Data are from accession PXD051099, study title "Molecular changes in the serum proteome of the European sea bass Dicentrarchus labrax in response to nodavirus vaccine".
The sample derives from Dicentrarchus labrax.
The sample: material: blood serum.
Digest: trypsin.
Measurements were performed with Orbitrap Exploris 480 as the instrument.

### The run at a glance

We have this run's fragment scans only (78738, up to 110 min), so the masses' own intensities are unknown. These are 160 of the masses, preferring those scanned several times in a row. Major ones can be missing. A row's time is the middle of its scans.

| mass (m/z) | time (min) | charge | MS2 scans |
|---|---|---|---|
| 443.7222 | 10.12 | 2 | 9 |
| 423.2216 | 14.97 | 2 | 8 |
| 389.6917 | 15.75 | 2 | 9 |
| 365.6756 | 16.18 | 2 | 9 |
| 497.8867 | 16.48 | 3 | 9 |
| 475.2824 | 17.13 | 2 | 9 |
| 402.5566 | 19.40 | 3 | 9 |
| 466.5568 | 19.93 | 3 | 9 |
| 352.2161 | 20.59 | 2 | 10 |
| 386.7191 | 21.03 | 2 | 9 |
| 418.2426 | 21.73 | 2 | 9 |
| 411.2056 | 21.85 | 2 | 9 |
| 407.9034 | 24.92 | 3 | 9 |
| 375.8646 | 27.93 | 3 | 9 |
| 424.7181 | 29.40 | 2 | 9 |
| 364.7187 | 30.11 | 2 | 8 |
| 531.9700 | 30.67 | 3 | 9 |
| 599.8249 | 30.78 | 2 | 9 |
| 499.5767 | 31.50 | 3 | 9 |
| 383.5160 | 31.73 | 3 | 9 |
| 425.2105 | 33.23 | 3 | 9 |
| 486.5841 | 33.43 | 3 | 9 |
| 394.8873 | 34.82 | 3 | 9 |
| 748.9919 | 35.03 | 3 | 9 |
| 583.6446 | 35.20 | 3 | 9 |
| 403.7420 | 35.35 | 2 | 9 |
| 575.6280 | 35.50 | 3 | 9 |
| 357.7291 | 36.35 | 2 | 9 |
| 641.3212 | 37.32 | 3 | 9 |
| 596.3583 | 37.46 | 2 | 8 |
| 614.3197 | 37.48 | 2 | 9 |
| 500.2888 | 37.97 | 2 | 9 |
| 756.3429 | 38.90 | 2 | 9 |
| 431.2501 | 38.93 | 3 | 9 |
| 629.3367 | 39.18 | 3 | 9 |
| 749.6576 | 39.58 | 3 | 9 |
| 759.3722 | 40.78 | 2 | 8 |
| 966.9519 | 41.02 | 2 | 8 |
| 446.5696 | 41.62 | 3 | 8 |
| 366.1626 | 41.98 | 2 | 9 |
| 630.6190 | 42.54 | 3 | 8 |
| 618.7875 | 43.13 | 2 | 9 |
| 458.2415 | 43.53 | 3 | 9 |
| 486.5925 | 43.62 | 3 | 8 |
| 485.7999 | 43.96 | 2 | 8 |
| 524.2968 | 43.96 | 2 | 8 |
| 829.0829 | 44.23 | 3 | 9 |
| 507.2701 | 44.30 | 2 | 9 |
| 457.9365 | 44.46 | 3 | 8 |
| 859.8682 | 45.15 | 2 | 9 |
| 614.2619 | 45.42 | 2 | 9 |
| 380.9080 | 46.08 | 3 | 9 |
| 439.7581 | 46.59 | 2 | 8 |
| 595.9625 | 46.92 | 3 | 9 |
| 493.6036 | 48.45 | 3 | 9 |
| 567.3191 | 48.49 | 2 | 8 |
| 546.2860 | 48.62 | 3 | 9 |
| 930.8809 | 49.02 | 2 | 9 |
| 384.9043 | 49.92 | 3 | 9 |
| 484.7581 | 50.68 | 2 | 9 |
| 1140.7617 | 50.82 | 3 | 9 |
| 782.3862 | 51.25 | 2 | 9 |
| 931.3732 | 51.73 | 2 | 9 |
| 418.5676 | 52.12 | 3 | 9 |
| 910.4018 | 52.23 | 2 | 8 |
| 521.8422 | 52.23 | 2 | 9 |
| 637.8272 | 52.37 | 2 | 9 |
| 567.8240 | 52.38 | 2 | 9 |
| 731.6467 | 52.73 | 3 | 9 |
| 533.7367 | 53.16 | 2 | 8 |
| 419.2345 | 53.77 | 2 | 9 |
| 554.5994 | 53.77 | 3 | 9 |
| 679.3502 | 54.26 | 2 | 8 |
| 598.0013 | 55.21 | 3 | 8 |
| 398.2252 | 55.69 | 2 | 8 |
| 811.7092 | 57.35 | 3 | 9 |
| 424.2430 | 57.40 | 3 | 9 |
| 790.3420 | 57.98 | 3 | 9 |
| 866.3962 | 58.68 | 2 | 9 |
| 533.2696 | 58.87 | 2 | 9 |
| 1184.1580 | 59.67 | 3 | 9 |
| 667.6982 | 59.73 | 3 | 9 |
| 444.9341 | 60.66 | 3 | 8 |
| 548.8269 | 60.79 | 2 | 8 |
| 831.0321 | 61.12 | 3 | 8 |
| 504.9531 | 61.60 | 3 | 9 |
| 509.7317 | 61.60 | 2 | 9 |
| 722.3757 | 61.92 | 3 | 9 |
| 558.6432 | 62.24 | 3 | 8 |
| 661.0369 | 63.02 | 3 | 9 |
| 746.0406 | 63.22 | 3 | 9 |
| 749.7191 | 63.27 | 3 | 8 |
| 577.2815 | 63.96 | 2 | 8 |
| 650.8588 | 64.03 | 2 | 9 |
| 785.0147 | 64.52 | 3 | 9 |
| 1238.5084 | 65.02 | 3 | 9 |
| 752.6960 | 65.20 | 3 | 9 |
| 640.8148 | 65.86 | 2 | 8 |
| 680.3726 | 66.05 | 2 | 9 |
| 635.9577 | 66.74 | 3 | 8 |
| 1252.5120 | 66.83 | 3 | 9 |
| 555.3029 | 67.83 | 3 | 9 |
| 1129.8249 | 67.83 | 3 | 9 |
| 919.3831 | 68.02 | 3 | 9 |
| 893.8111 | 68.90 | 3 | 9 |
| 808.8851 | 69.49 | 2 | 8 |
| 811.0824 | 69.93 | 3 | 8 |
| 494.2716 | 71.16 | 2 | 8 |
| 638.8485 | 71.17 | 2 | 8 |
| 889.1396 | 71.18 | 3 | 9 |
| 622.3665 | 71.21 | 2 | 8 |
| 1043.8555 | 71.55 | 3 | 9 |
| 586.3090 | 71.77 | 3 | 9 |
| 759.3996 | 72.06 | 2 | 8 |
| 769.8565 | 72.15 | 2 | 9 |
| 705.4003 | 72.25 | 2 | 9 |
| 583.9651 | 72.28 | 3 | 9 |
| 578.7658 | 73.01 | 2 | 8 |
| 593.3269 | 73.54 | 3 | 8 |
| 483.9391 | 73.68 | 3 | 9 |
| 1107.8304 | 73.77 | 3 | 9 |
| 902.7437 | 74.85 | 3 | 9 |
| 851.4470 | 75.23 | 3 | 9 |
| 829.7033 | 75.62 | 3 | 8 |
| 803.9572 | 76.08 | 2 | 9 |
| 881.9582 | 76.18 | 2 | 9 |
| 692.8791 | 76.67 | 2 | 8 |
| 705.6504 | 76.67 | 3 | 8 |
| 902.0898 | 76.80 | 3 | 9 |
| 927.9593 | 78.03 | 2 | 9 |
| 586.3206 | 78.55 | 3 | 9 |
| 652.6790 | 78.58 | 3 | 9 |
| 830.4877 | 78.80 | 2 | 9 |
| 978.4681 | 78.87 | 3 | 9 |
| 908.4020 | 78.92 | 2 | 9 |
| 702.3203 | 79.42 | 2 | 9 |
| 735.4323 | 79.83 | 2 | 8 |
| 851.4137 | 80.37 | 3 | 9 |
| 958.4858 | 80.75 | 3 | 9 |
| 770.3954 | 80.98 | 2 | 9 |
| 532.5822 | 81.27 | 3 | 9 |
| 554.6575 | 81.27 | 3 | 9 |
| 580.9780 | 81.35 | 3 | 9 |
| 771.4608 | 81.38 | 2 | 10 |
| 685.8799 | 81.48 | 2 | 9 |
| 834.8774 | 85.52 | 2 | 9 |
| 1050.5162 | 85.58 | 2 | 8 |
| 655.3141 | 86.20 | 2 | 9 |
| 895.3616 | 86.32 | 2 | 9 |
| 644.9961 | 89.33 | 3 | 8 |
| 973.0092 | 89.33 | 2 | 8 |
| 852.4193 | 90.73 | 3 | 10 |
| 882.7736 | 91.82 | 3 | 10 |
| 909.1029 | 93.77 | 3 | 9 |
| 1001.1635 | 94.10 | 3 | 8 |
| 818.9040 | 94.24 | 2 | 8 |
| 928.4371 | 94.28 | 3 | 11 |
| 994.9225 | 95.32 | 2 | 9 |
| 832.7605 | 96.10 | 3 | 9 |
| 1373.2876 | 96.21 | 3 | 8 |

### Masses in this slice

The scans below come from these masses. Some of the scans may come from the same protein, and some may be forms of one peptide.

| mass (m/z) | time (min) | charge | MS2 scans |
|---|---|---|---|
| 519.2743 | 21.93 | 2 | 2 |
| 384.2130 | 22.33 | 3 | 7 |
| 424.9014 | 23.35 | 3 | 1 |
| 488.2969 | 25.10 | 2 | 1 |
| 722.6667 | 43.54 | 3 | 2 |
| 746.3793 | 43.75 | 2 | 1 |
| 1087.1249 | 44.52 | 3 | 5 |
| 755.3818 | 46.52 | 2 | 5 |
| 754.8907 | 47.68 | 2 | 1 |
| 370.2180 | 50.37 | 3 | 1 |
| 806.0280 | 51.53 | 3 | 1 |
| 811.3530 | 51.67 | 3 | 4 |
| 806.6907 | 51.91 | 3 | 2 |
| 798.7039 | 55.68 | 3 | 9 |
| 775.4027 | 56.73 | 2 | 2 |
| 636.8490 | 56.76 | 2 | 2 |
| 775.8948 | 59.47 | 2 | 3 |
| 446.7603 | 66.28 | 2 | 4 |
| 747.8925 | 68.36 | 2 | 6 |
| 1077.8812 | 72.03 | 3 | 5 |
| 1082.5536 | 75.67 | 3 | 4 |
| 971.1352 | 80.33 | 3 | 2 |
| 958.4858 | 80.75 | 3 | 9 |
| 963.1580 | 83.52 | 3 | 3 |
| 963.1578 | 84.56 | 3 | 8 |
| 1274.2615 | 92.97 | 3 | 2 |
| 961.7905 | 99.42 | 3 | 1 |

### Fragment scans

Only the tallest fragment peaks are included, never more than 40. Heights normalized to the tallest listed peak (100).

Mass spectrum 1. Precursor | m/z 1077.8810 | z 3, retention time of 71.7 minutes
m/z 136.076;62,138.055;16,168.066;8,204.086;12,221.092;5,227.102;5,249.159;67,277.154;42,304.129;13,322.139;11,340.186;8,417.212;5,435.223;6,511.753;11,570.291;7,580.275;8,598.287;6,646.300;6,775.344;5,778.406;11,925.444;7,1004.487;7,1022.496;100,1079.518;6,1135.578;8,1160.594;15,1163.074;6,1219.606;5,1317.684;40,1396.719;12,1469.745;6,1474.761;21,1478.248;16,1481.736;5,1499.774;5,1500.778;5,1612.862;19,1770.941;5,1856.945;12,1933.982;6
Possible sequences: {"YLYGTPVITTEHPEGVPEIIPPC[Carbamidomethyl]YKETK": "good, 90%"}
From: Alpha-2-macroglobulin (LOC127362165, A0A8P4G730)
What each peak is:
1022.496	y8
249.159	a2
136.076	immonium Y
277.154	b2
1317.684	y23^2
1474.761	y12
1478.248	y26^2
304.129	int(YGT-H2O)
1856.945	y16
1396.719	y25^2
511.753	y8^2
322.139	int(YGT)
778.406	y13-H2O^2
340.186	int(PEI)
580.275	b5-H2O
1135.578	y9
1004.487	y8-H2O
925.444	y7
570.291	a5
646.300	int(PPC[Carbamidomethyl]YK)
1163.074	y20^2
435.223	int(LYGT)
598.287	b5
1219.606	y21^2
221.092	int(YG)
227.102	int(PE)
775.344	int(PPC[Carbamidomethyl]YKE)

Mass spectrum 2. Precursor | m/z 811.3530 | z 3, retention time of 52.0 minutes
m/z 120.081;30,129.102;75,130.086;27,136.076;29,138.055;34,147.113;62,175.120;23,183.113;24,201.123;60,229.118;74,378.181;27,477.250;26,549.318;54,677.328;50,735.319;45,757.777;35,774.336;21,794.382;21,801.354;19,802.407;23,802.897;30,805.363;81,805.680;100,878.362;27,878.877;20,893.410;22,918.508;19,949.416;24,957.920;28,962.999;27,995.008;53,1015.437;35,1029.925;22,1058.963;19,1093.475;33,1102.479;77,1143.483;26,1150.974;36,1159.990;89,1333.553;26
Possible sequences: {"IDSSDESNIEQEEIKAEVC[Carbamidomethyl]AK, carrying a calcium ion in place of two protons (+37.947 Da) at an undetermined site": "good, 90%"}
From: Alpha-2-macroglobulin (LOC127362165, A0A8P4G730)
What each peak is:
805.680	precursor-NH3^3
1159.990	y20^2
805.363	precursor-H2O^3
1102.479	y19^2
129.102	y1-H2O
229.118	b2
147.113	y1
201.123	a2
677.328	y6
735.319	y19^3
1150.974	y20-H2O^2
1015.437	y17^2
1093.475	y19-H2O^2
957.920	y16^2
378.181	y3
878.362	b15^2
130.086	y1-NH3
477.250	y4
1143.483	b20^2
949.416	y16-NH3^2
893.410	y15^2
918.508	y8
1058.963	y18^2

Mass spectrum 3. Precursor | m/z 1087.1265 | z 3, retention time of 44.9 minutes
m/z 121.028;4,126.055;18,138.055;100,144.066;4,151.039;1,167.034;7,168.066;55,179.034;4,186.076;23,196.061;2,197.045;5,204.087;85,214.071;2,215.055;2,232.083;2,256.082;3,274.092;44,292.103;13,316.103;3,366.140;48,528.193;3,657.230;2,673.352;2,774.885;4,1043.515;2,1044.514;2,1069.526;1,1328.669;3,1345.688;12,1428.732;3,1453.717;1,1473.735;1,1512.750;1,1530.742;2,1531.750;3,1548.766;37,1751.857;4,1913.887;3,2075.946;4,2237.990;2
Possible sequences: not identified

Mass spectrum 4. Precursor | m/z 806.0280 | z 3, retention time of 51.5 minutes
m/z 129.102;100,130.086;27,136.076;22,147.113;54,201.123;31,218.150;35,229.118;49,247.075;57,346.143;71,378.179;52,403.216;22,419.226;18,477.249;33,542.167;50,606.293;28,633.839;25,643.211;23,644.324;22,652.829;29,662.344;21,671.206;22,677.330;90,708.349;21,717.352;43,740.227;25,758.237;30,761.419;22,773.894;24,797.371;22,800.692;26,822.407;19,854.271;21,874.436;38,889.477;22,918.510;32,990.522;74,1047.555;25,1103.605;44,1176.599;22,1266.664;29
Compared with scan 2, the neutral mass is about 15.97 Da lighter. The peaks in common include scan 2's b2, y1, y3, y4, y6 and y8.
Possible sequences: {"IDSSDESNIEQEEIKAEVC[Carbamidomethyl]AK plus a sodium ion in place of a proton (+21.982 Da), site not determined": "good, 90%"}
From: Alpha-2-macroglobulin (LOC127362165, A0A8P4G730)
What each peak is:
129.102	y1-H2O
677.330	y6
147.113	y1
378.179	y3
229.118	b2
717.352	y12^2
874.436	y15^2
218.150	y2
477.249	y4
918.510	y8
201.123	a2
652.829	y11^2
606.293	y5
130.086	y1-NH3
1047.555	y9
773.894	y13^2
644.324	y11-NH3^2
403.216	y7^2
1176.599	y10
708.349	y12-H2O^2
822.407	y14-NH3^2

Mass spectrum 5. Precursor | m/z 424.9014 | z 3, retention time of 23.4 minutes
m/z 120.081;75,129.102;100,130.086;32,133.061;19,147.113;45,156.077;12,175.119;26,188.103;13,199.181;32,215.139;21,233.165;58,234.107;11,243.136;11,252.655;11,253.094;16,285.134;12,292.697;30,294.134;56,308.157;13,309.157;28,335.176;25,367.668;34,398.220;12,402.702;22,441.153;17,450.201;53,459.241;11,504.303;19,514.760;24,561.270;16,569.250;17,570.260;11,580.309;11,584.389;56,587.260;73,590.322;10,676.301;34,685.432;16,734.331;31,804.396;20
Possible sequences: {"IIEIKDANSNR": "firm, 99%"}
From: Alpha-2-macroglobulin (LOC127362165, A0A8P4G730)
What each peak is:
676.301	y6
199.181	a2
175.119	y1
514.760	y9-H2O^2
402.702	y7^2
804.396	y7
561.270	y5
580.309	y10^2
459.241	y8^2

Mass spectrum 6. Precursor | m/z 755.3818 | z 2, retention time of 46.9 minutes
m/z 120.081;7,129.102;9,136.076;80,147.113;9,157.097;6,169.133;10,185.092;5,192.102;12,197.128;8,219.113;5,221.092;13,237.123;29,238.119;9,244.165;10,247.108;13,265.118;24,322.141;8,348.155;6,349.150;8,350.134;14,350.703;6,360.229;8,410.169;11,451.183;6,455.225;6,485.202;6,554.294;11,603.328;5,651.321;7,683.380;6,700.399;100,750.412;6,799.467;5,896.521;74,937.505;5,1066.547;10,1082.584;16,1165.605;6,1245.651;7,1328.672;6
Possible sequences: {"YTYGQ[Deamidated]PVPGSVNVK": "firm, 99%"}
From: Alpha-2-macroglobulin (LOC127362165, A0A8P4G730)
What each peak is:
700.399	y7
136.076	immonium Y
896.521	y9
237.123	a2
265.118	b2
1082.584	y11
350.134	int(YGQ[Deamidated])
247.108	b2-H2O
221.092	int(YG)
554.294	int(PGSVNV)
410.169	b3-H2O
169.133	int(PV-CO)
147.113	y1
129.102	y1-H2O
197.128	int(PV)
322.141	int(TYG)
1245.651	y12
455.225	int(PGSVN)
451.183	int(TYGQ[Deamidated])
350.703	y7^2
485.202	b4
799.467	y8

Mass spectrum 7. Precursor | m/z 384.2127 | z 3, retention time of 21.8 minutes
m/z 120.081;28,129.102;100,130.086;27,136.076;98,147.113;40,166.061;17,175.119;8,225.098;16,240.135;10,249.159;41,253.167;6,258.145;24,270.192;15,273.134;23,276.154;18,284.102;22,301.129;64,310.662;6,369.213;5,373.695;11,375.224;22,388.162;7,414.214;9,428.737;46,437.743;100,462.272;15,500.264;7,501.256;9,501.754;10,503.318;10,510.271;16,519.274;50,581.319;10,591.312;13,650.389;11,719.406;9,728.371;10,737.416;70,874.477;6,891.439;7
Possible sequences: {"LYHSFKVEK": "firm, 99%"}
From: Alpha-2-macroglobulin (LOC127362165, A0A8P4G730)
What each peak is:
437.743	y7^2
129.102	y1-H2O
136.076	immonium Y
737.416	y6
301.129	int(YH)
519.274	y8^2
428.737	y7-H2O^2
249.159	a2
147.113	y1
120.081	immonium F
130.086	y1-NH3
258.145	y2-H2O
273.134	int(YH-CO)
375.224	y3
276.154	y2
510.271	y8-H2O^2
225.098	int(HS)
462.272	int(SFKV)
650.389	y5
503.318	y4
719.406	y6-H2O
414.214	b3
388.162	int(YHS)
500.264	int(HSFK)
874.477	y7
369.213	y6^2

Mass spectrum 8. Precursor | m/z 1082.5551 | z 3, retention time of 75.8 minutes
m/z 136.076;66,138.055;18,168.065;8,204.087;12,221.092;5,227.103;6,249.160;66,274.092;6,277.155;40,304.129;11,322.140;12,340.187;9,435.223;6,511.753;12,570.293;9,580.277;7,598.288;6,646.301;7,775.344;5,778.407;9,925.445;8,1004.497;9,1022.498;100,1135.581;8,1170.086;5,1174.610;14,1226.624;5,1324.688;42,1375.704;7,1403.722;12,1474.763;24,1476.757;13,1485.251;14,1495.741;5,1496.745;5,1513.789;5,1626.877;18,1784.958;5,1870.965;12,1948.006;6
Possible sequences: {"YLYGTPVITTEHPE[Methyl]GVPEIIPPC[Carbamidomethyl]YKETK": "speculative, 35%"}
From: Alpha-2-macroglobulin (LOC127362165, A0A8P4G730), if the peptide is right
What each peak is:
1022.498	y8
136.076	immonium Y
249.160	a2
1324.688	y23^2
277.155	b2
1474.763	y12
1485.251	y26^2
1870.965	y16
1403.722	y25^2
322.140	int(YGT)
511.753	y8^2
304.129	int(YGT-H2O)
570.293	a5
778.407	y13-H2O^2
340.187	int(PEI)
1135.581	y9
925.445	y7
580.277	b5-H2O
646.301	int(PPC[Carbamidomethyl]YK)
435.223	int(LYGT)
598.288	b5
227.103	int(PE)
1170.086	y20^2
1226.624	y21^2
221.092	int(YG)
775.344	int(PPC[Carbamidomethyl]YKE)

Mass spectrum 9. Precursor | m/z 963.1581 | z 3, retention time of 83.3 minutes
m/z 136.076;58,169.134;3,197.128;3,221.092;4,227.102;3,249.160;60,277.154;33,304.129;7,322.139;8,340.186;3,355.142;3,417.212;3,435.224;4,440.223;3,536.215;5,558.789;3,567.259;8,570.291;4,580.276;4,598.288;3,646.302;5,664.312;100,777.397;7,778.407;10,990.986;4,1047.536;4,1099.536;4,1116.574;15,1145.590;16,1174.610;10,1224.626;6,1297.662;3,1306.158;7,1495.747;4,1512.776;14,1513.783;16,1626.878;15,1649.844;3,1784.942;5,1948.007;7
Possible sequences: {"YLYGTPVITTEHPE[Methyl]GVPEIIPPC[Carbamidomethyl]YK": "speculative, 35%"}
From: Alpha-2-macroglobulin (LOC127362165, A0A8P4G730), if the peptide is right
What each peak is:
664.312	y5
249.160	a2
136.076	immonium Y
277.154	b2
1145.590	y20^2
1513.783	y13 isotope
1116.574	y9
1512.776	y13
567.259	y4
322.139	int(YGT)
1306.158	y23^2
777.397	y6
304.129	int(YGT-H2O)
1224.626	y22^2
221.092	int(YG)
1495.747	y13-NH3
570.291	a5
990.986	y17^2
1047.536	y18^2
435.224	int(LYGT)
580.276	b5-H2O
197.128	int(PV)
169.134	int(PV-CO)
558.789	y9^2
340.186	int(PEI)
1649.844	y14
440.223	b3
227.102	int(PE)
355.142	int(PPC[Carbamidomethyl])
598.288	b5

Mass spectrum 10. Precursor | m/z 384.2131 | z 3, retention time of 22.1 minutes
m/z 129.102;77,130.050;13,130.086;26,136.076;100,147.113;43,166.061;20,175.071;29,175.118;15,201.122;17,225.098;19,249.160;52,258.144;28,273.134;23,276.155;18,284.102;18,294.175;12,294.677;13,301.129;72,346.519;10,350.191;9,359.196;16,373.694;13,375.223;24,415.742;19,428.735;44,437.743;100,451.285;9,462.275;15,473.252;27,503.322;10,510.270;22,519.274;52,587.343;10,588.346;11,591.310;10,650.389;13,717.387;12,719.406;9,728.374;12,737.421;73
The same precursor as scan 7 and at about the same time. Recurring here: scan 7's y1, y2, y3, y4, y5, y6, y7^2 and y8^2.
Possible sequences: {"LYHSFKVEK": "firm, 99%"}
From: Alpha-2-macroglobulin (LOC127362165, A0A8P4G730)
What each peak is:
437.743	y7^2
136.076	immonium Y
129.102	y1-H2O
737.421	y6
301.129	int(YH)
249.160	a2
519.274	y8^2
428.735	y7-H2O^2
147.113	y1
258.144	y2-H2O
130.086	y1-NH3
375.223	y3
273.134	int(YH-CO)
510.270	y8-H2O^2
225.098	int(HS)
276.155	y2
650.389	y5
503.322	y4
346.519	y8^3
719.406	y6-H2O

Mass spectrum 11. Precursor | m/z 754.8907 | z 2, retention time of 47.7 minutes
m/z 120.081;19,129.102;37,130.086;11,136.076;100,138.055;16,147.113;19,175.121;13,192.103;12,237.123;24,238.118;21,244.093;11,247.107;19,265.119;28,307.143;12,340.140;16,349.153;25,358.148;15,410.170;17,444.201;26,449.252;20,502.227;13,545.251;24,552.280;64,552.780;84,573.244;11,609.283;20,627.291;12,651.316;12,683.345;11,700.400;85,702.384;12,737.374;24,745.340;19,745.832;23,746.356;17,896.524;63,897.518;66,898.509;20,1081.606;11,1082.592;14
Against scan 6, the neutral mass is about 0.98 Da lighter. Shared peaks include scan 6's b2, y1, y7 and y9. Moved by the same mass: that scan's y11 to 1081.606.
Possible sequences: {"YTYGQPVPGSVNVK": "good, 90%"}
From: Alpha-2-macroglobulin (LOC127362165, A0A8P4G730)
What each peak is:
136.076	immonium Y
700.400	y7
896.524	y9
129.102	y1-H2O
265.119	b2
349.153	int(YGQ)
237.123	a2
247.107	b2-H2O
147.113	y1
410.170	b3-H2O
1081.606	y11
130.086	y1-NH3

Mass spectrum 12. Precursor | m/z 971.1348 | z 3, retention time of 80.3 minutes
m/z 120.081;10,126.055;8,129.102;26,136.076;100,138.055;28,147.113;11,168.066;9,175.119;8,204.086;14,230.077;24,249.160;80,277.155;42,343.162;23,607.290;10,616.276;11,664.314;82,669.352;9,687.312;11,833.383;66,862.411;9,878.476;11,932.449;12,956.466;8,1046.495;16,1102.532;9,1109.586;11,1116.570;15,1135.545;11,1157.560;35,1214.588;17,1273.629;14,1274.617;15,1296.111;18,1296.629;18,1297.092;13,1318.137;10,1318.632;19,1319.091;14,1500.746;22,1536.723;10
Possible sequences: {"YLYGTPVITTEHPEGVPEIIPPC[Carbamidomethyl]YK + a calcium ion in place of two protons (+37.947 Da) (site open)": "tentative, 40%"}
From: Alpha-2-macroglobulin (LOC127362165, A0A8P4G730), if the peptide is right
What each peak is:
136.076	immonium Y
664.314	y5
249.160	a2
277.155	b2
1157.560	y20^2
129.102	y1-H2O
1318.632	y23^2 isotope
147.113	y1
1109.586	b10
1318.137	y23^2
1536.723	y13

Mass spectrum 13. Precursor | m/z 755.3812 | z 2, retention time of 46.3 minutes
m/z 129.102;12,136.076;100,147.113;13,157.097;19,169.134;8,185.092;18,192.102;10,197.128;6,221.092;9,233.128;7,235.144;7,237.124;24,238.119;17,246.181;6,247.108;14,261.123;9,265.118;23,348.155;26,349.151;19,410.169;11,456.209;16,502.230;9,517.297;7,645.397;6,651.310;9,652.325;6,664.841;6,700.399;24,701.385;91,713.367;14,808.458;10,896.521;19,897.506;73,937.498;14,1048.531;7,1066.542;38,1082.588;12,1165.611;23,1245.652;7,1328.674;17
The same precursor as scan 6. A modification may sit on another residue here, which would move the fragments between the two sites. Shared peaks include that scan's b2, y1, y11 and y12.
Possible sequences: {"YTYGQPVPGSVN[Deamidated]VK": "fair, 80%"}
From: Alpha-2-macroglobulin (LOC127362165, A0A8P4G730), if the peptide is right
What each peak is:
136.076	immonium Y
701.385	y7
897.506	y9
237.124	a2
265.118	b2
349.151	int(YGQ)
456.209	int(PGSVN[Deamidated])
247.108	b2-H2O
147.113	y1
1082.588	y11
129.102	y1-H2O
410.169	b3-H2O
221.092	int(YG)
169.134	int(PV-CO)
1245.652	y12
197.128	int(PV)
246.181	y2
664.841	y13-H2O^2

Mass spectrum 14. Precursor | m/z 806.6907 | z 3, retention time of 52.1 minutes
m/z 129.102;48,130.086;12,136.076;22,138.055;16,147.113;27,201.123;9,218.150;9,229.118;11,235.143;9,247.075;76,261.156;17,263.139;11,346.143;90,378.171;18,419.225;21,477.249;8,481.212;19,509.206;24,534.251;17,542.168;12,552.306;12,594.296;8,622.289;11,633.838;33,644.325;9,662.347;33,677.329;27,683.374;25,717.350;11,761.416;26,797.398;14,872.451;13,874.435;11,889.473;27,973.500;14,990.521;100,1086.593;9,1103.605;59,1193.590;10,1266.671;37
Possible sequences: {"IDSSDESNIEQEEIKAEVC[Carbamidomethyl]AK + an aluminium ion in place of three protons (+23.958 Da) (site open)": "tentative, 40%"}
From: Alpha-2-macroglobulin (LOC127362165, A0A8P4G730), if the peptide is right
What each peak is:
129.102	y1-H2O
147.113	y1
677.329	y6
542.168	b5
130.086	y1-NH3
874.435	y15^2
229.118	b2
717.350	y12^2
201.123	a2
218.150	y2
477.249	y4

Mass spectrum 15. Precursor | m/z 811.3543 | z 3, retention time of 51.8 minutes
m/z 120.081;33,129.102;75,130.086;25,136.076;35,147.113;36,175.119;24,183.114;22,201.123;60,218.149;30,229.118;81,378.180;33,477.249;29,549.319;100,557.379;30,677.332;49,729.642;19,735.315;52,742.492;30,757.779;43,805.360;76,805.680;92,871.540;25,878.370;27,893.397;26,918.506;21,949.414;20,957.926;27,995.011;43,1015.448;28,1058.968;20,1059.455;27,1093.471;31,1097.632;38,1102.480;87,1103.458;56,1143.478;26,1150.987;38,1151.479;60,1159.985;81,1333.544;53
Same precursor as scan 2 and at about the same time. The peaks in common include scan 2's y8, y15^2, y16^2, y17^2, y18^2, y19^2, y19^3 and y20^2.
Possible sequences: {"IDSSDESNIEQEEIKAEVC[Carbamidomethyl]AK plus a calcium ion in place of two protons (+37.947 Da), site not determined": "good, 90%"}
From: Alpha-2-macroglobulin (LOC127362165, A0A8P4G730)
What each peak is:
805.680	precursor-NH3^3
1102.480	y19^2
1159.985	y20^2
229.118	b2
805.360	precursor-H2O^3
129.102	y1-H2O
1151.479	y20-NH3^2
201.123	a2
735.315	y19^3
677.332	y6
1150.987	y20-H2O^2
147.113	y1
378.180	y3
1093.471	y19-H2O^2
218.149	y2
477.249	y4
1015.448	y17^2
957.926	y16^2
878.370	b15^2
893.397	y15^2
1143.478	b20^2
130.086	y1-NH3
918.506	y8
1058.968	y18^2
949.414	y16-NH3^2

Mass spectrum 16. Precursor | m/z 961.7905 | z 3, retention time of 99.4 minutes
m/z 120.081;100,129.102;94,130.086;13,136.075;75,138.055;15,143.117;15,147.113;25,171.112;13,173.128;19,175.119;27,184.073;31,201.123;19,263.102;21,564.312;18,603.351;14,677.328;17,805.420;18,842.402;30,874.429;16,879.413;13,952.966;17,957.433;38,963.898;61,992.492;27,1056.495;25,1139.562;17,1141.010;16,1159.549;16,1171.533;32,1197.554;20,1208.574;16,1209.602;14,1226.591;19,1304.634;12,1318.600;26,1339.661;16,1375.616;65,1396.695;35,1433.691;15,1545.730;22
Compared with scan 4, this peptide measures about 467.29 Da heavier. Shared peaks include scan 4's y1, y6 and y15^2.
Possible sequences: {"FDVKIDSSDESNIEQEEIKAEVC[Carbamidomethyl]AK": "good, 90%"}
From: Alpha-2-macroglobulin (LOC127362165, A0A8P4G730)
What each peak is:
120.081	immonium F
129.102	y1-H2O
147.113	y1
263.102	b2
1197.554	y21^2
201.123	y2-NH3
677.328	y6
874.429	y15^2
1141.010	y20^2
1433.691	y12
603.351	b5
130.086	y1-NH3

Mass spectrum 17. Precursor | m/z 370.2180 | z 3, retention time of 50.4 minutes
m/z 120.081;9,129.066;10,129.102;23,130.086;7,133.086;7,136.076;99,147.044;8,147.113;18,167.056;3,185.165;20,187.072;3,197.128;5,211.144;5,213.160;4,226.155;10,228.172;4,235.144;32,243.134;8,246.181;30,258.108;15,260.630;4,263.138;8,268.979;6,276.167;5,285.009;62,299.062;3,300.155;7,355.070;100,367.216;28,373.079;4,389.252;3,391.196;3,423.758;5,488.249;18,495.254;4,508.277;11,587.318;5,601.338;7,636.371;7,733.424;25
Possible sequences: {"YVLPKFDVK": "firm, 99%"}
From: Alpha-2-macroglobulin (LOC127362165, A0A8P4G730)
What each peak is:
136.076	immonium Y
235.144	a2
246.181	y2
367.216	y6^2
733.424	y6
129.102	y1-H2O
185.165	int(VL-CO)
488.249	int(PKFD)
147.113	y1
508.277	y4
226.155	int(PK)
120.081	immonium F
263.138	b2
636.371	y5
130.086	y1-NH3
587.318	int(PKFDV)
423.758	y7^2
211.144	int(LP)
213.160	int(VL)
228.172	y2-H2O
391.196	int(KFD)

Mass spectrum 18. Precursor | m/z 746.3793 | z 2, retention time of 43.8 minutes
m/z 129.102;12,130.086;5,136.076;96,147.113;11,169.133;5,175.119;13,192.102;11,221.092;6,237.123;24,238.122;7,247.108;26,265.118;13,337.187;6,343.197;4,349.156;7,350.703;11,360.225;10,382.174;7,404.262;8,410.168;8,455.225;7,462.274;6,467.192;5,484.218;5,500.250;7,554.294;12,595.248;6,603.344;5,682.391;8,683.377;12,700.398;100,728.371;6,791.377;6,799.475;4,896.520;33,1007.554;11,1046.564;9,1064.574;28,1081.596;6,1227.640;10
Relative to scan 11, the neutral mass is about 17.02 Da lighter. The peaks in common include that scan's b2, y1, y7 and y9. Moved by the same mass: that scan's y11 to 1064.574.
Possible sequences: {"YTYGQ[Ammonia-loss]PVPGSVNVK": "fair, 75%"}
From: Alpha-2-macroglobulin (LOC127362165, A0A8P4G730), if the peptide is right
What each peak is:
700.398	y7
136.076	immonium Y
896.520	y9
1064.574	y11
247.108	b2-H2O
237.123	a2
265.118	b2
129.102	y1-H2O
683.377	y7-NH3
554.294	int(PGSVNV)
1007.554	y10
350.703	y7^2
147.113	y1
360.225	y3
1227.640	y12
1046.564	y11-H2O
682.391	y7-H2O
410.168	b3-H2O
455.225	int(PGSVN)
221.092	int(YG)
467.192	b4-H2O
603.344	y6
130.086	y1-NH3
343.197	y3-NH3

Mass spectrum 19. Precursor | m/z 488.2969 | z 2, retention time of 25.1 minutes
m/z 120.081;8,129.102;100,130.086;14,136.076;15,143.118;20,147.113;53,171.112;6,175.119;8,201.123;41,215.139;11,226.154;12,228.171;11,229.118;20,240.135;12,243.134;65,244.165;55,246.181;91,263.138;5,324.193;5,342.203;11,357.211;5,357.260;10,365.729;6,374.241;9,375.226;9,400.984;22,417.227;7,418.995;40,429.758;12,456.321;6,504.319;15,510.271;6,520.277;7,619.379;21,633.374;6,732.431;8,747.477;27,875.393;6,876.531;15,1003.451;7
Possible sequences: {"VEKYVLPK": "firm, 99%"}
From: Alpha-2-macroglobulin (LOC127362165, A0A8P4G730)
What each peak is:
129.102	y1-H2O
244.165	y2
147.113	y1
201.123	a2
747.477	y6
619.379	y5
229.118	b2
136.076	immonium Y
504.319	int(KYVL)
130.086	y1-NH3
226.154	y2-H2O
429.758	y7-H2O^2
374.241	y6^2
732.431	b6
520.277	b4
456.321	y4
365.729	y6-NH3^2
357.211	b3

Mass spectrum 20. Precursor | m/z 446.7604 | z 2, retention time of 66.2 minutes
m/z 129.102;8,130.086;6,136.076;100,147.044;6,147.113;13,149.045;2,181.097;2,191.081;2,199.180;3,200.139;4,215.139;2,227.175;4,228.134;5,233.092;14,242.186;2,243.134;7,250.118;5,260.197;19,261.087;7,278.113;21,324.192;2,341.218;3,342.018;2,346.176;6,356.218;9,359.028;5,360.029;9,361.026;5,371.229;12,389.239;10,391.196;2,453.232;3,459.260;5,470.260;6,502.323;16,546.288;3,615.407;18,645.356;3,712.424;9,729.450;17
Possible sequences: {"YNIIEIK": "firm, 99%"}
From: Alpha-2-macroglobulin (LOC127362165, A0A8P4G730)
What each peak is:
136.076	immonium Y
278.113	b2
260.197	y2
615.407	y5
729.450	y6
502.323	y4
147.113	y1
371.229	y3-H2O
389.239	y3
712.424	y6-NH3
356.218	int(IIE)
129.102	y1-H2O
261.087	b2-NH3
243.134	int(IE)
470.260	int(NIIE)
130.086	y1-NH3
228.134	int(NI)
250.118	a2
200.139	int(NI-CO)
227.175	int(II)
341.218	int(NII)
199.180	int(II-CO)
215.139	int(IE-CO)
391.196	b3
242.186	y2-H2O

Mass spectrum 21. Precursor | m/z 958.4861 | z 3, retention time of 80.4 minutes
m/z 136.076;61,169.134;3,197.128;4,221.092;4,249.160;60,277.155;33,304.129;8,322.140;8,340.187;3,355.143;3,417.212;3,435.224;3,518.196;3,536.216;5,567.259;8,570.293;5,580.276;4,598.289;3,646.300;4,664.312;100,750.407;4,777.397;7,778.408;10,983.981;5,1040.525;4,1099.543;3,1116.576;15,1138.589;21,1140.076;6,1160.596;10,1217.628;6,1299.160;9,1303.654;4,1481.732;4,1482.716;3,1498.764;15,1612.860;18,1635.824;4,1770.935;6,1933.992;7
Compared with scan 1, the neutral mass is about 358.18 Da lighter. Shared peaks include that scan's b2 and b5. Moved by the same mass: that scan's y7 to 567.259 (y4 here), y8 to 664.312 (y5 here), y9 to 777.397 (y6 here), y12 to 1116.576 (y9 here), y16 to 1498.764 (y13 here).
Possible sequences: {"YLYGTPVITTEHPEGVPEIIPPC[Carbamidomethyl]YK": "good, 90%"}
From: Alpha-2-macroglobulin (LOC127362165, A0A8P4G730)
What each peak is:
664.312	y5
136.076	immonium Y
249.160	a2
277.155	b2
1138.589	y20^2
1498.764	y13
1116.576	y9
1299.160	y23^2
304.129	int(YGT-H2O)
322.140	int(YGT)
567.259	y4
777.397	y6
1217.628	y22^2
983.981	y17^2
570.293	a5
221.092	int(YG)
1040.525	y18^2
197.128	int(PV)
580.276	b5-H2O
1635.824	y14
1481.732	y13-NH3
1099.543	y9-NH3
435.224	int(LYGT)
340.187	int(PEI)
355.143	int(PPC[Carbamidomethyl])
169.134	int(PV-CO)
598.289	b5

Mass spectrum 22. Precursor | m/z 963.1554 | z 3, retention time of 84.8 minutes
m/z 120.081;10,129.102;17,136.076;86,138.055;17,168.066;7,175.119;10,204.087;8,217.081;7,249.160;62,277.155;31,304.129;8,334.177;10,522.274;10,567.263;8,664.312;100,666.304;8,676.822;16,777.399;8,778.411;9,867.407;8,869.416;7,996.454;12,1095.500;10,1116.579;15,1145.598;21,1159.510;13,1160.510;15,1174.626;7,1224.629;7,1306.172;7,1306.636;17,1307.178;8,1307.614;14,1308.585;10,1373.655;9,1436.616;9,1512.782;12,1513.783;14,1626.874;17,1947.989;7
Possible sequences: {"YLYGTPVITTEHPE[Methyl]GVPEIIPPC[Carbamidomethyl]YK": "speculative, 35%"}
From: Alpha-2-macroglobulin (LOC127362165, A0A8P4G730), if the peptide is right
What each peak is:
664.312	y5
136.076	immonium Y
249.160	a2
277.155	b2
1145.598	y20^2
129.102	y1-H2O
1116.579	y9
1513.783	y13 isotope
1512.782	y13
334.177	int(LYG)
567.263	y4
777.399	y6
1306.172	y23^2
1224.629	y22^2

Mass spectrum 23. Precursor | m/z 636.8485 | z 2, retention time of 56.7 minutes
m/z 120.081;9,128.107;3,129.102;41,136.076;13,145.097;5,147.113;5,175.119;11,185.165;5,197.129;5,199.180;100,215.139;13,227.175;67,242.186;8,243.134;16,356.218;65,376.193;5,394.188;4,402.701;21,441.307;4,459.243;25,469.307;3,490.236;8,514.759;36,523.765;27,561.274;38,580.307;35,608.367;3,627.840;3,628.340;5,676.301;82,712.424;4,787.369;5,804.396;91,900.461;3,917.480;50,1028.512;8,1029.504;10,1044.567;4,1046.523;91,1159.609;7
The same neutral mass as scan 5, at another charge, but 33 min later. The peaks in common include scan 5's y1, y5, y6, y7, y7^2, y8^2 and y10^2.
Possible sequences: {"IIEIKDANSNR": "firm, 99%"}
From: Alpha-2-macroglobulin (LOC127362165, A0A8P4G730)
What each peak is:
199.180	a2
1046.523	y9
804.396	y7
676.301	y6
227.175	b2
356.218	b3
917.480	y8
561.274	y5
514.759	y9-H2O^2
580.307	y10^2
523.765	y9^2
459.243	y8^2
402.701	y7^2
243.134	int(IE)
215.139	int(IE-CO)
175.119	y1
1029.504	y9-NH3
242.186	int(IK)
1028.512	y9-H2O
490.236	y4
1159.609	y10
787.369	y7-NH3
628.340	precursor-NH3^2
376.193	y3
712.424	b6
441.307	a4
394.188	y7-NH3^2
469.307	b4
900.461	y8-NH3
627.840	precursor-H2O^2

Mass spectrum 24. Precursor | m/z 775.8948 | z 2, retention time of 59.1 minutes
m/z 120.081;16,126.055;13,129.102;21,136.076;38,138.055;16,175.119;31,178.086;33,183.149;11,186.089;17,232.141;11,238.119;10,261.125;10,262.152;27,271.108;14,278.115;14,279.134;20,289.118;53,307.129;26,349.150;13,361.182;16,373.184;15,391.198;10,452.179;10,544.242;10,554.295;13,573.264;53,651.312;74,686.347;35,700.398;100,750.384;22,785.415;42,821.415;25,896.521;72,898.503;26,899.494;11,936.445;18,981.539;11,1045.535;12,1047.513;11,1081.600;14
Possible sequences: {"[Acetyl]-YTYGQPVPGSVNVK": "tentative, 40%"}
From: Alpha-2-macroglobulin (LOC127362165, A0A8P4G730), if the peptide is right
What each peak is:
700.398	y7
896.521	y9
289.118	b2-H2O
136.076	immonium Y
178.086	a1
307.129	b2
129.102	y1-H2O
279.134	a2
1081.600	y11
554.295	int(PGSVNV)
349.150	int(YGQ)
452.179	b3-H2O

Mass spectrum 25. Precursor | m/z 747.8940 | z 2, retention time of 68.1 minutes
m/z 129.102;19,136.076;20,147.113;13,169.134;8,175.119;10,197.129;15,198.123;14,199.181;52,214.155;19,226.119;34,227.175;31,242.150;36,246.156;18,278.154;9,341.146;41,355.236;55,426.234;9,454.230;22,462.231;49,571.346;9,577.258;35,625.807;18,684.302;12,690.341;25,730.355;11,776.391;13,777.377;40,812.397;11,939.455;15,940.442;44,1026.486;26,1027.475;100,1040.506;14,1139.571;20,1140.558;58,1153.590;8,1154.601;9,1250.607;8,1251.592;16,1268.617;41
Possible sequences: {"ILQLSYSLN[Deamidated]SEAR": "firm, 99%"}
From: Alpha-2-macroglobulin (LOC127362165, A0A8P4G730)
What each peak is:
1027.475	y9
1140.558	y10
355.236	b3
199.181	a2
462.231	y4
940.442	y8
1268.617	y11
777.377	y7
242.150	int(LQ)
577.258	y5
227.175	b2
690.341	y6
136.076	immonium Y
214.155	int(LQ-CO)
246.156	y2
625.807	y11-H2O^2
1251.592	y11-NH3
175.119	y1
1250.607	y11-H2O

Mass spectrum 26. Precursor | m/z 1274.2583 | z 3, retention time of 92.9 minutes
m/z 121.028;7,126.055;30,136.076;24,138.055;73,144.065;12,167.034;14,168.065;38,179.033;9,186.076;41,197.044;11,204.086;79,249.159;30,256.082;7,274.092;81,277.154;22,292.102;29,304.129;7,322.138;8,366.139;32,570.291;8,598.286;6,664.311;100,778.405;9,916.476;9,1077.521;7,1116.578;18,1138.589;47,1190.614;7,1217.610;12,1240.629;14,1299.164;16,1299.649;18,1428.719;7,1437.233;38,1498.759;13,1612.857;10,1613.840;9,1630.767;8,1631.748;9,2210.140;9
Possible sequences: unknown

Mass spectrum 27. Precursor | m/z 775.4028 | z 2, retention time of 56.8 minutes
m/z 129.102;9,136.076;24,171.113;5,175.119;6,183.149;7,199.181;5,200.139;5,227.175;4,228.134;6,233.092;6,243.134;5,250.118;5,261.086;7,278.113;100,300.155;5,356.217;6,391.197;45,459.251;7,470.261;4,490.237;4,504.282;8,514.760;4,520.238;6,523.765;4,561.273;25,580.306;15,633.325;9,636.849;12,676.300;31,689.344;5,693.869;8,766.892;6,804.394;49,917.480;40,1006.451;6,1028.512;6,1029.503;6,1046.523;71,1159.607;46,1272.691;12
Compared with scan 23, this peptide measures about 277.11 Da heavier. Shared peaks include that scan's y5, y6, y7, y8, y9, y9^2, y10 and y10^2. Moved by the same mass: scan 23's b2 to 504.282 (b4 here), b3 to 633.325 (b5 here).
Possible sequences: {"YNIIEIKDANSNR": "firm, 99%"}
From: Alpha-2-macroglobulin (LOC127362165, A0A8P4G730)
What each peak is:
278.113	b2
1046.523	y9
804.394	y7
1159.607	y10
391.197	b3
917.480	y8
676.300	y6
561.273	y5
136.076	immonium Y
580.306	y10^2
636.849	y11^2
1272.691	y11
633.325	b5
693.869	y12^2
504.282	b4
261.086	b2-NH3
1029.503	y9-NH3
175.119	y1
1028.512	y9-H2O
356.217	int(IIE)
228.134	int(NI)
766.892	precursor-NH3^2
243.134	int(IE)
200.139	int(NI-CO)
250.118	a2
199.181	int(II-CO)
227.175	int(II)
514.760	y9-H2O^2
523.765	y9^2
490.237	y4
470.261	int(NIIE)

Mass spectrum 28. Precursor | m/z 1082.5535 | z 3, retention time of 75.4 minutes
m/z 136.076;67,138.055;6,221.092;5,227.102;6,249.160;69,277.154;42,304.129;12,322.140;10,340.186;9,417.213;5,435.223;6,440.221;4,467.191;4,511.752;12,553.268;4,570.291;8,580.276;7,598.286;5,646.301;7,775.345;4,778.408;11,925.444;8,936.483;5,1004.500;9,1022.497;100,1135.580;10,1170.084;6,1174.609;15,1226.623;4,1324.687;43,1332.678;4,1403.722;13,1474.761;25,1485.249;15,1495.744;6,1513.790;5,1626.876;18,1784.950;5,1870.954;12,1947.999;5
Possible sequences: {"YLYGTPVITTEHPE[Methyl]GVPEIIPPC[Carbamidomethyl]YKETK": "speculative, 35%"}
From: Alpha-2-macroglobulin (LOC127362165, A0A8P4G730), if the peptide is right
What each peak is:
1022.497	y8
249.160	a2
136.076	immonium Y
1324.687	y23^2
277.154	b2
1474.761	y12
1485.249	y26^2
1403.722	y25^2
511.752	y8^2
304.129	int(YGT-H2O)
1870.954	y16
778.408	y13-H2O^2
322.140	int(YGT)
1135.580	y9
340.186	int(PEI)
570.291	a5
925.444	y7
646.301	int(PPC[Carbamidomethyl]YK)
580.276	b5-H2O
227.102	int(PE)
1170.084	y20^2
435.223	int(LYGT)
598.286	b5
221.092	int(YG)
775.345	int(PPC[Carbamidomethyl]YKE)
1226.623	y21^2
440.221	b3

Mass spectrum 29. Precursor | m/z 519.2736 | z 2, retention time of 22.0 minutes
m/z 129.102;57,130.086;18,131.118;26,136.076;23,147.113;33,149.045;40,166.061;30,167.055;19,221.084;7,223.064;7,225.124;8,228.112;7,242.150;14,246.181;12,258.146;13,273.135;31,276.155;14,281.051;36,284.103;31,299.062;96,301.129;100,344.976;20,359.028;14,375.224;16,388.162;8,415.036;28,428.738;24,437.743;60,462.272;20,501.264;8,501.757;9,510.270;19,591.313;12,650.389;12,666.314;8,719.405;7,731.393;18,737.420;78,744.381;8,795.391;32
Compared with scan 7, the neutral mass is about 113.08 Da lighter. The peaks in common include that scan's y1, y2, y3, y5, y6 and y7^2. Moved by the same mass: that scan's b3 to 301.129 (b2 here).
Possible sequences: {"YHSFKVEK": "firm, 99%"}
From: Alpha-2-macroglobulin (LOC127362165, A0A8P4G730)
What each peak is:
301.129	b2
737.420	y6
437.743	y7^2
129.102	y1-H2O
147.113	y1
273.135	a2
428.738	y7-H2O^2
136.076	immonium Y
462.272	int(SFKV)
510.270	precursor-H2O^2
130.086	y1-NH3
375.224	y3
276.155	y2
258.146	y2-H2O
650.389	y5
388.162	b3
744.381	b6-H2O
719.405	y6-H2O

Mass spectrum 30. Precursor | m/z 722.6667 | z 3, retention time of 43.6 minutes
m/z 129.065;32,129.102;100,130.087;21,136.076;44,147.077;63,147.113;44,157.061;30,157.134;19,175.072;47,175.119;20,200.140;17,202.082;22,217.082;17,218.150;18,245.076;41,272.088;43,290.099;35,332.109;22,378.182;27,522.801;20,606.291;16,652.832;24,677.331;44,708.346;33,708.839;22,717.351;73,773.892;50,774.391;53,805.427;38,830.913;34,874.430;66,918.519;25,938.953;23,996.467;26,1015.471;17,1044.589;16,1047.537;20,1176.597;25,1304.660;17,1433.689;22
Against scan 16, this peptide measures about 717.37 Da lighter. Shared peaks include scan 16's y1, y6, y12 and y15^2.
Possible sequences: {"SSDESNIEQEEIKAEVC[Carbamidomethyl]AK": "firm, 99%"}
From: Alpha-2-macroglobulin (LOC127362165, A0A8P4G730)
What each peak is:
129.102	y1-H2O
717.351	y12^2
874.430	y15^2
147.077	a2
774.391	y13^2 isotope
773.892	y13^2
175.072	b2
147.113	y1
677.331	y6
272.088	b3-H2O
245.076	int(DE)
805.427	y7
290.099	b3
830.913	y14^2
708.346	y12-H2O^2
157.061	b2-H2O
378.182	y3
996.467	y17^2
1176.597	y10
918.519	y8
652.832	y11^2
938.953	y16^2
202.082	int(SN)
332.109	int(SDE)
708.839	y12-NH3^2
1433.689	y12
130.087	y1-NH3
218.150	y2
217.082	int(ES)
1304.660	y11
200.140	y2-H2O
606.291	y5

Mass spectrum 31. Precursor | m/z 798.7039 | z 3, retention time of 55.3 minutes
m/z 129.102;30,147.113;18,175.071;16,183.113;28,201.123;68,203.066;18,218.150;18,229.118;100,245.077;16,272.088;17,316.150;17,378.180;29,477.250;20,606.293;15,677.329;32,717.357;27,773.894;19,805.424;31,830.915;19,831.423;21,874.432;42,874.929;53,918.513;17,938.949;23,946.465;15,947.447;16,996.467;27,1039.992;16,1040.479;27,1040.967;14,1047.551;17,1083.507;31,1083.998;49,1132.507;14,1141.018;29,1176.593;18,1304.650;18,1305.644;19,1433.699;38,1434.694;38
Relative to scan 4, this peptide measures about 21.97 Da lighter. Recurring here: scan 4's y5, y6, y8, y9, y10, y12^2, y13^2 and y15^2.
Possible sequences: {"IDSSDESNIEQEEIKAEVC[Carbamidomethyl]AK": "firm, 99%"}
From: Alpha-2-macroglobulin (LOC127362165, A0A8P4G730)
What each peak is:
229.118	b2
201.123	a2
874.929	y15^2 isotope
874.432	y15^2
1434.694	y12 isotope
1433.699	y12
677.329	y6
1083.507	y19^2
805.424	y7
129.102	y1-H2O
1141.018	y20^2
378.180	y3
717.357	y12^2
996.467	y17^2
938.949	y16^2
831.423	y14^2 isotope
477.250	y4
830.915	y14^2
1305.644	y11 isotope
773.894	y13^2
1176.593	y10
203.066	int(DS)
218.150	y2
147.113	y1
1304.650	y11
1047.551	y9
918.513	y8
316.150	b3
245.077	int(DE)
175.071	int(SS)
1039.992	y18^2
606.293	y5
1132.507	y20-NH3^2

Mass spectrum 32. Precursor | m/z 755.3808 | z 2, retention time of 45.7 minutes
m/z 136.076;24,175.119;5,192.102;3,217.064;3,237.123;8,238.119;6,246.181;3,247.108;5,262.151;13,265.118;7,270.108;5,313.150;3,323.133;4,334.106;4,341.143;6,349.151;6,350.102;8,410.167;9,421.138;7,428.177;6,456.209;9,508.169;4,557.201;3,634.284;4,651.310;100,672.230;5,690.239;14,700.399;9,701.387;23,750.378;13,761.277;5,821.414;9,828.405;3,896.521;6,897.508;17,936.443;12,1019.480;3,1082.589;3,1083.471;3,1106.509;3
Possible sequences: {"YTYGQPVPGSVN[Deamidated]VK": "tentative, 45%", "YTYGQ[Deamidated]PVPGSVNVK": "speculative, 5%"}
The site of the modification is ambiguous.
From: Alpha-2-macroglobulin (LOC127362165, A0A8P4G730), if the peptide is right
What each peak is (best match):
136.076	immonium Y
701.387	y7
897.508	y9
456.209	int(PGSVN[Deamidated])
410.167	b3-H2O
237.123	a2
265.118	b2
428.177	b3
349.151	int(YGQ)
247.108	b2-H2O
246.181	y2
1082.589	y11

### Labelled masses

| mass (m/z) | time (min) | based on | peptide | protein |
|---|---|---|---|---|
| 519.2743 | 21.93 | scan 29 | YHSFKVEK | Alpha-2-macroglobulin (A0A8P4G730) |
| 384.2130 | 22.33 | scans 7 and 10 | LYHSFKVEK | Alpha-2-macroglobulin (A0A8P4G730) |
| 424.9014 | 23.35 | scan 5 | IIEIKDANSNR | Alpha-2-macroglobulin (A0A8P4G730) |
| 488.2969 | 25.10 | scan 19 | VEKYVLPK | Alpha-2-macroglobulin (A0A8P4G730) |
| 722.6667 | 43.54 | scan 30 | SSDESNIEQEEIKAEVC[Carbamidomethyl]AK | Alpha-2-macroglobulin (A0A8P4G730) |
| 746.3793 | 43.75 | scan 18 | YTYGQ[Ammonia-loss]PVPGSVNVK (uncertain) | Alpha-2-macroglobulin (A0A8P4G730), if the peptide is right |
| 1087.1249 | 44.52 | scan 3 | no label | - |
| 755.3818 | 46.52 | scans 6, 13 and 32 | YTYGQ[Deamidated]PVPGSVNVK | Alpha-2-macroglobulin (A0A8P4G730) |
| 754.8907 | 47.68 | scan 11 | YTYGQPVPGSVNVK | Alpha-2-macroglobulin (A0A8P4G730) |
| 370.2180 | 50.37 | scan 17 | YVLPKFDVK | Alpha-2-macroglobulin (A0A8P4G730) |
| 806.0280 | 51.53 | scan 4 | IDSSDESNIEQEEIKAEVC[Carbamidomethyl]AK + a sodium ion in place of a proton (+21.982 Da) (site open) | Alpha-2-macroglobulin (A0A8P4G730) |
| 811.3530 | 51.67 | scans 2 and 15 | IDSSDESNIEQEEIKAEVC[Carbamidomethyl]AK plus a calcium ion in place of two protons (+37.947 Da), site not determined | Alpha-2-macroglobulin (A0A8P4G730) |
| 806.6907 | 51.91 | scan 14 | IDSSDESNIEQEEIKAEVC[Carbamidomethyl]AK with an aluminium ion in place of three protons (+23.958 Da); the site is not settled (only a guess) | Alpha-2-macroglobulin (A0A8P4G730), if the peptide is right |
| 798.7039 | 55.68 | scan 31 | IDSSDESNIEQEEIKAEVC[Carbamidomethyl]AK | Alpha-2-macroglobulin (A0A8P4G730) |
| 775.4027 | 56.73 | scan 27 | YNIIEIKDANSNR | Alpha-2-macroglobulin (A0A8P4G730) |
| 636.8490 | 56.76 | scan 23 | IIEIKDANSNR | Alpha-2-macroglobulin (A0A8P4G730) |
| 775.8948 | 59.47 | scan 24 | [Acetyl]-YTYGQPVPGSVNVK (only a guess) | Alpha-2-macroglobulin (A0A8P4G730), if the peptide is right |
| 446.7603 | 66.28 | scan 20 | YNIIEIK | Alpha-2-macroglobulin (A0A8P4G730) |
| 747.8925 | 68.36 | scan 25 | ILQLSYSLN[Deamidated]SEAR | Alpha-2-macroglobulin (A0A8P4G730) |
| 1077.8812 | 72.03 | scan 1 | YLYGTPVITTEHPEGVPEIIPPC[Carbamidomethyl]YKETK | Alpha-2-macroglobulin (A0A8P4G730) |
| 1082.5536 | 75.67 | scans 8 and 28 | YLYGTPVITTEHPE[Methyl]GVPEIIPPC[Carbamidomethyl]YKETK (only a guess) | Alpha-2-macroglobulin (A0A8P4G730), if the peptide is right |
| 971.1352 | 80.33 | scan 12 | YLYGTPVITTEHPEGVPEIIPPC[Carbamidomethyl]YK plus a calcium ion in place of two protons (+37.947 Da), site not determined (only a guess) | Alpha-2-macroglobulin (A0A8P4G730), if the peptide is right |
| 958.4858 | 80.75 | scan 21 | YLYGTPVITTEHPEGVPEIIPPC[Carbamidomethyl]YK | Alpha-2-macroglobulin (A0A8P4G730) |
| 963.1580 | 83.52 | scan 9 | YLYGTPVITTEHPE[Methyl]GVPEIIPPC[Carbamidomethyl]YK (only a guess) | Alpha-2-macroglobulin (A0A8P4G730), if the peptide is right |
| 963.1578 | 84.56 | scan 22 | YLYGTPVITTEHPE[Methyl]GVPEIIPPC[Carbamidomethyl]YK (only a guess) | Alpha-2-macroglobulin (A0A8P4G730), if the peptide is right |
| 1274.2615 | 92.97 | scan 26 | no label | - |
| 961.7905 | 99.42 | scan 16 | FDVKIDSSDESNIEQEEIKAEVC[Carbamidomethyl]AK | Alpha-2-macroglobulin (A0A8P4G730) |

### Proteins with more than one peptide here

- Scans 1, 2, 4, 5, 6, 7, 10, 11, 15, 16, 17, 19, 20, 21, 23, 25, 27, 29, 30 and 31: 14 peptides of Alpha-2-macroglobulin (LOC127362165, A0A8P4G730). These scans cover residues 160-172, 185-197, 212-264 and 272-299 of its 1460 residues. Scans 8, 9, 12, 13, 14, 18, 22, 24, 28 and 32 may belong here too.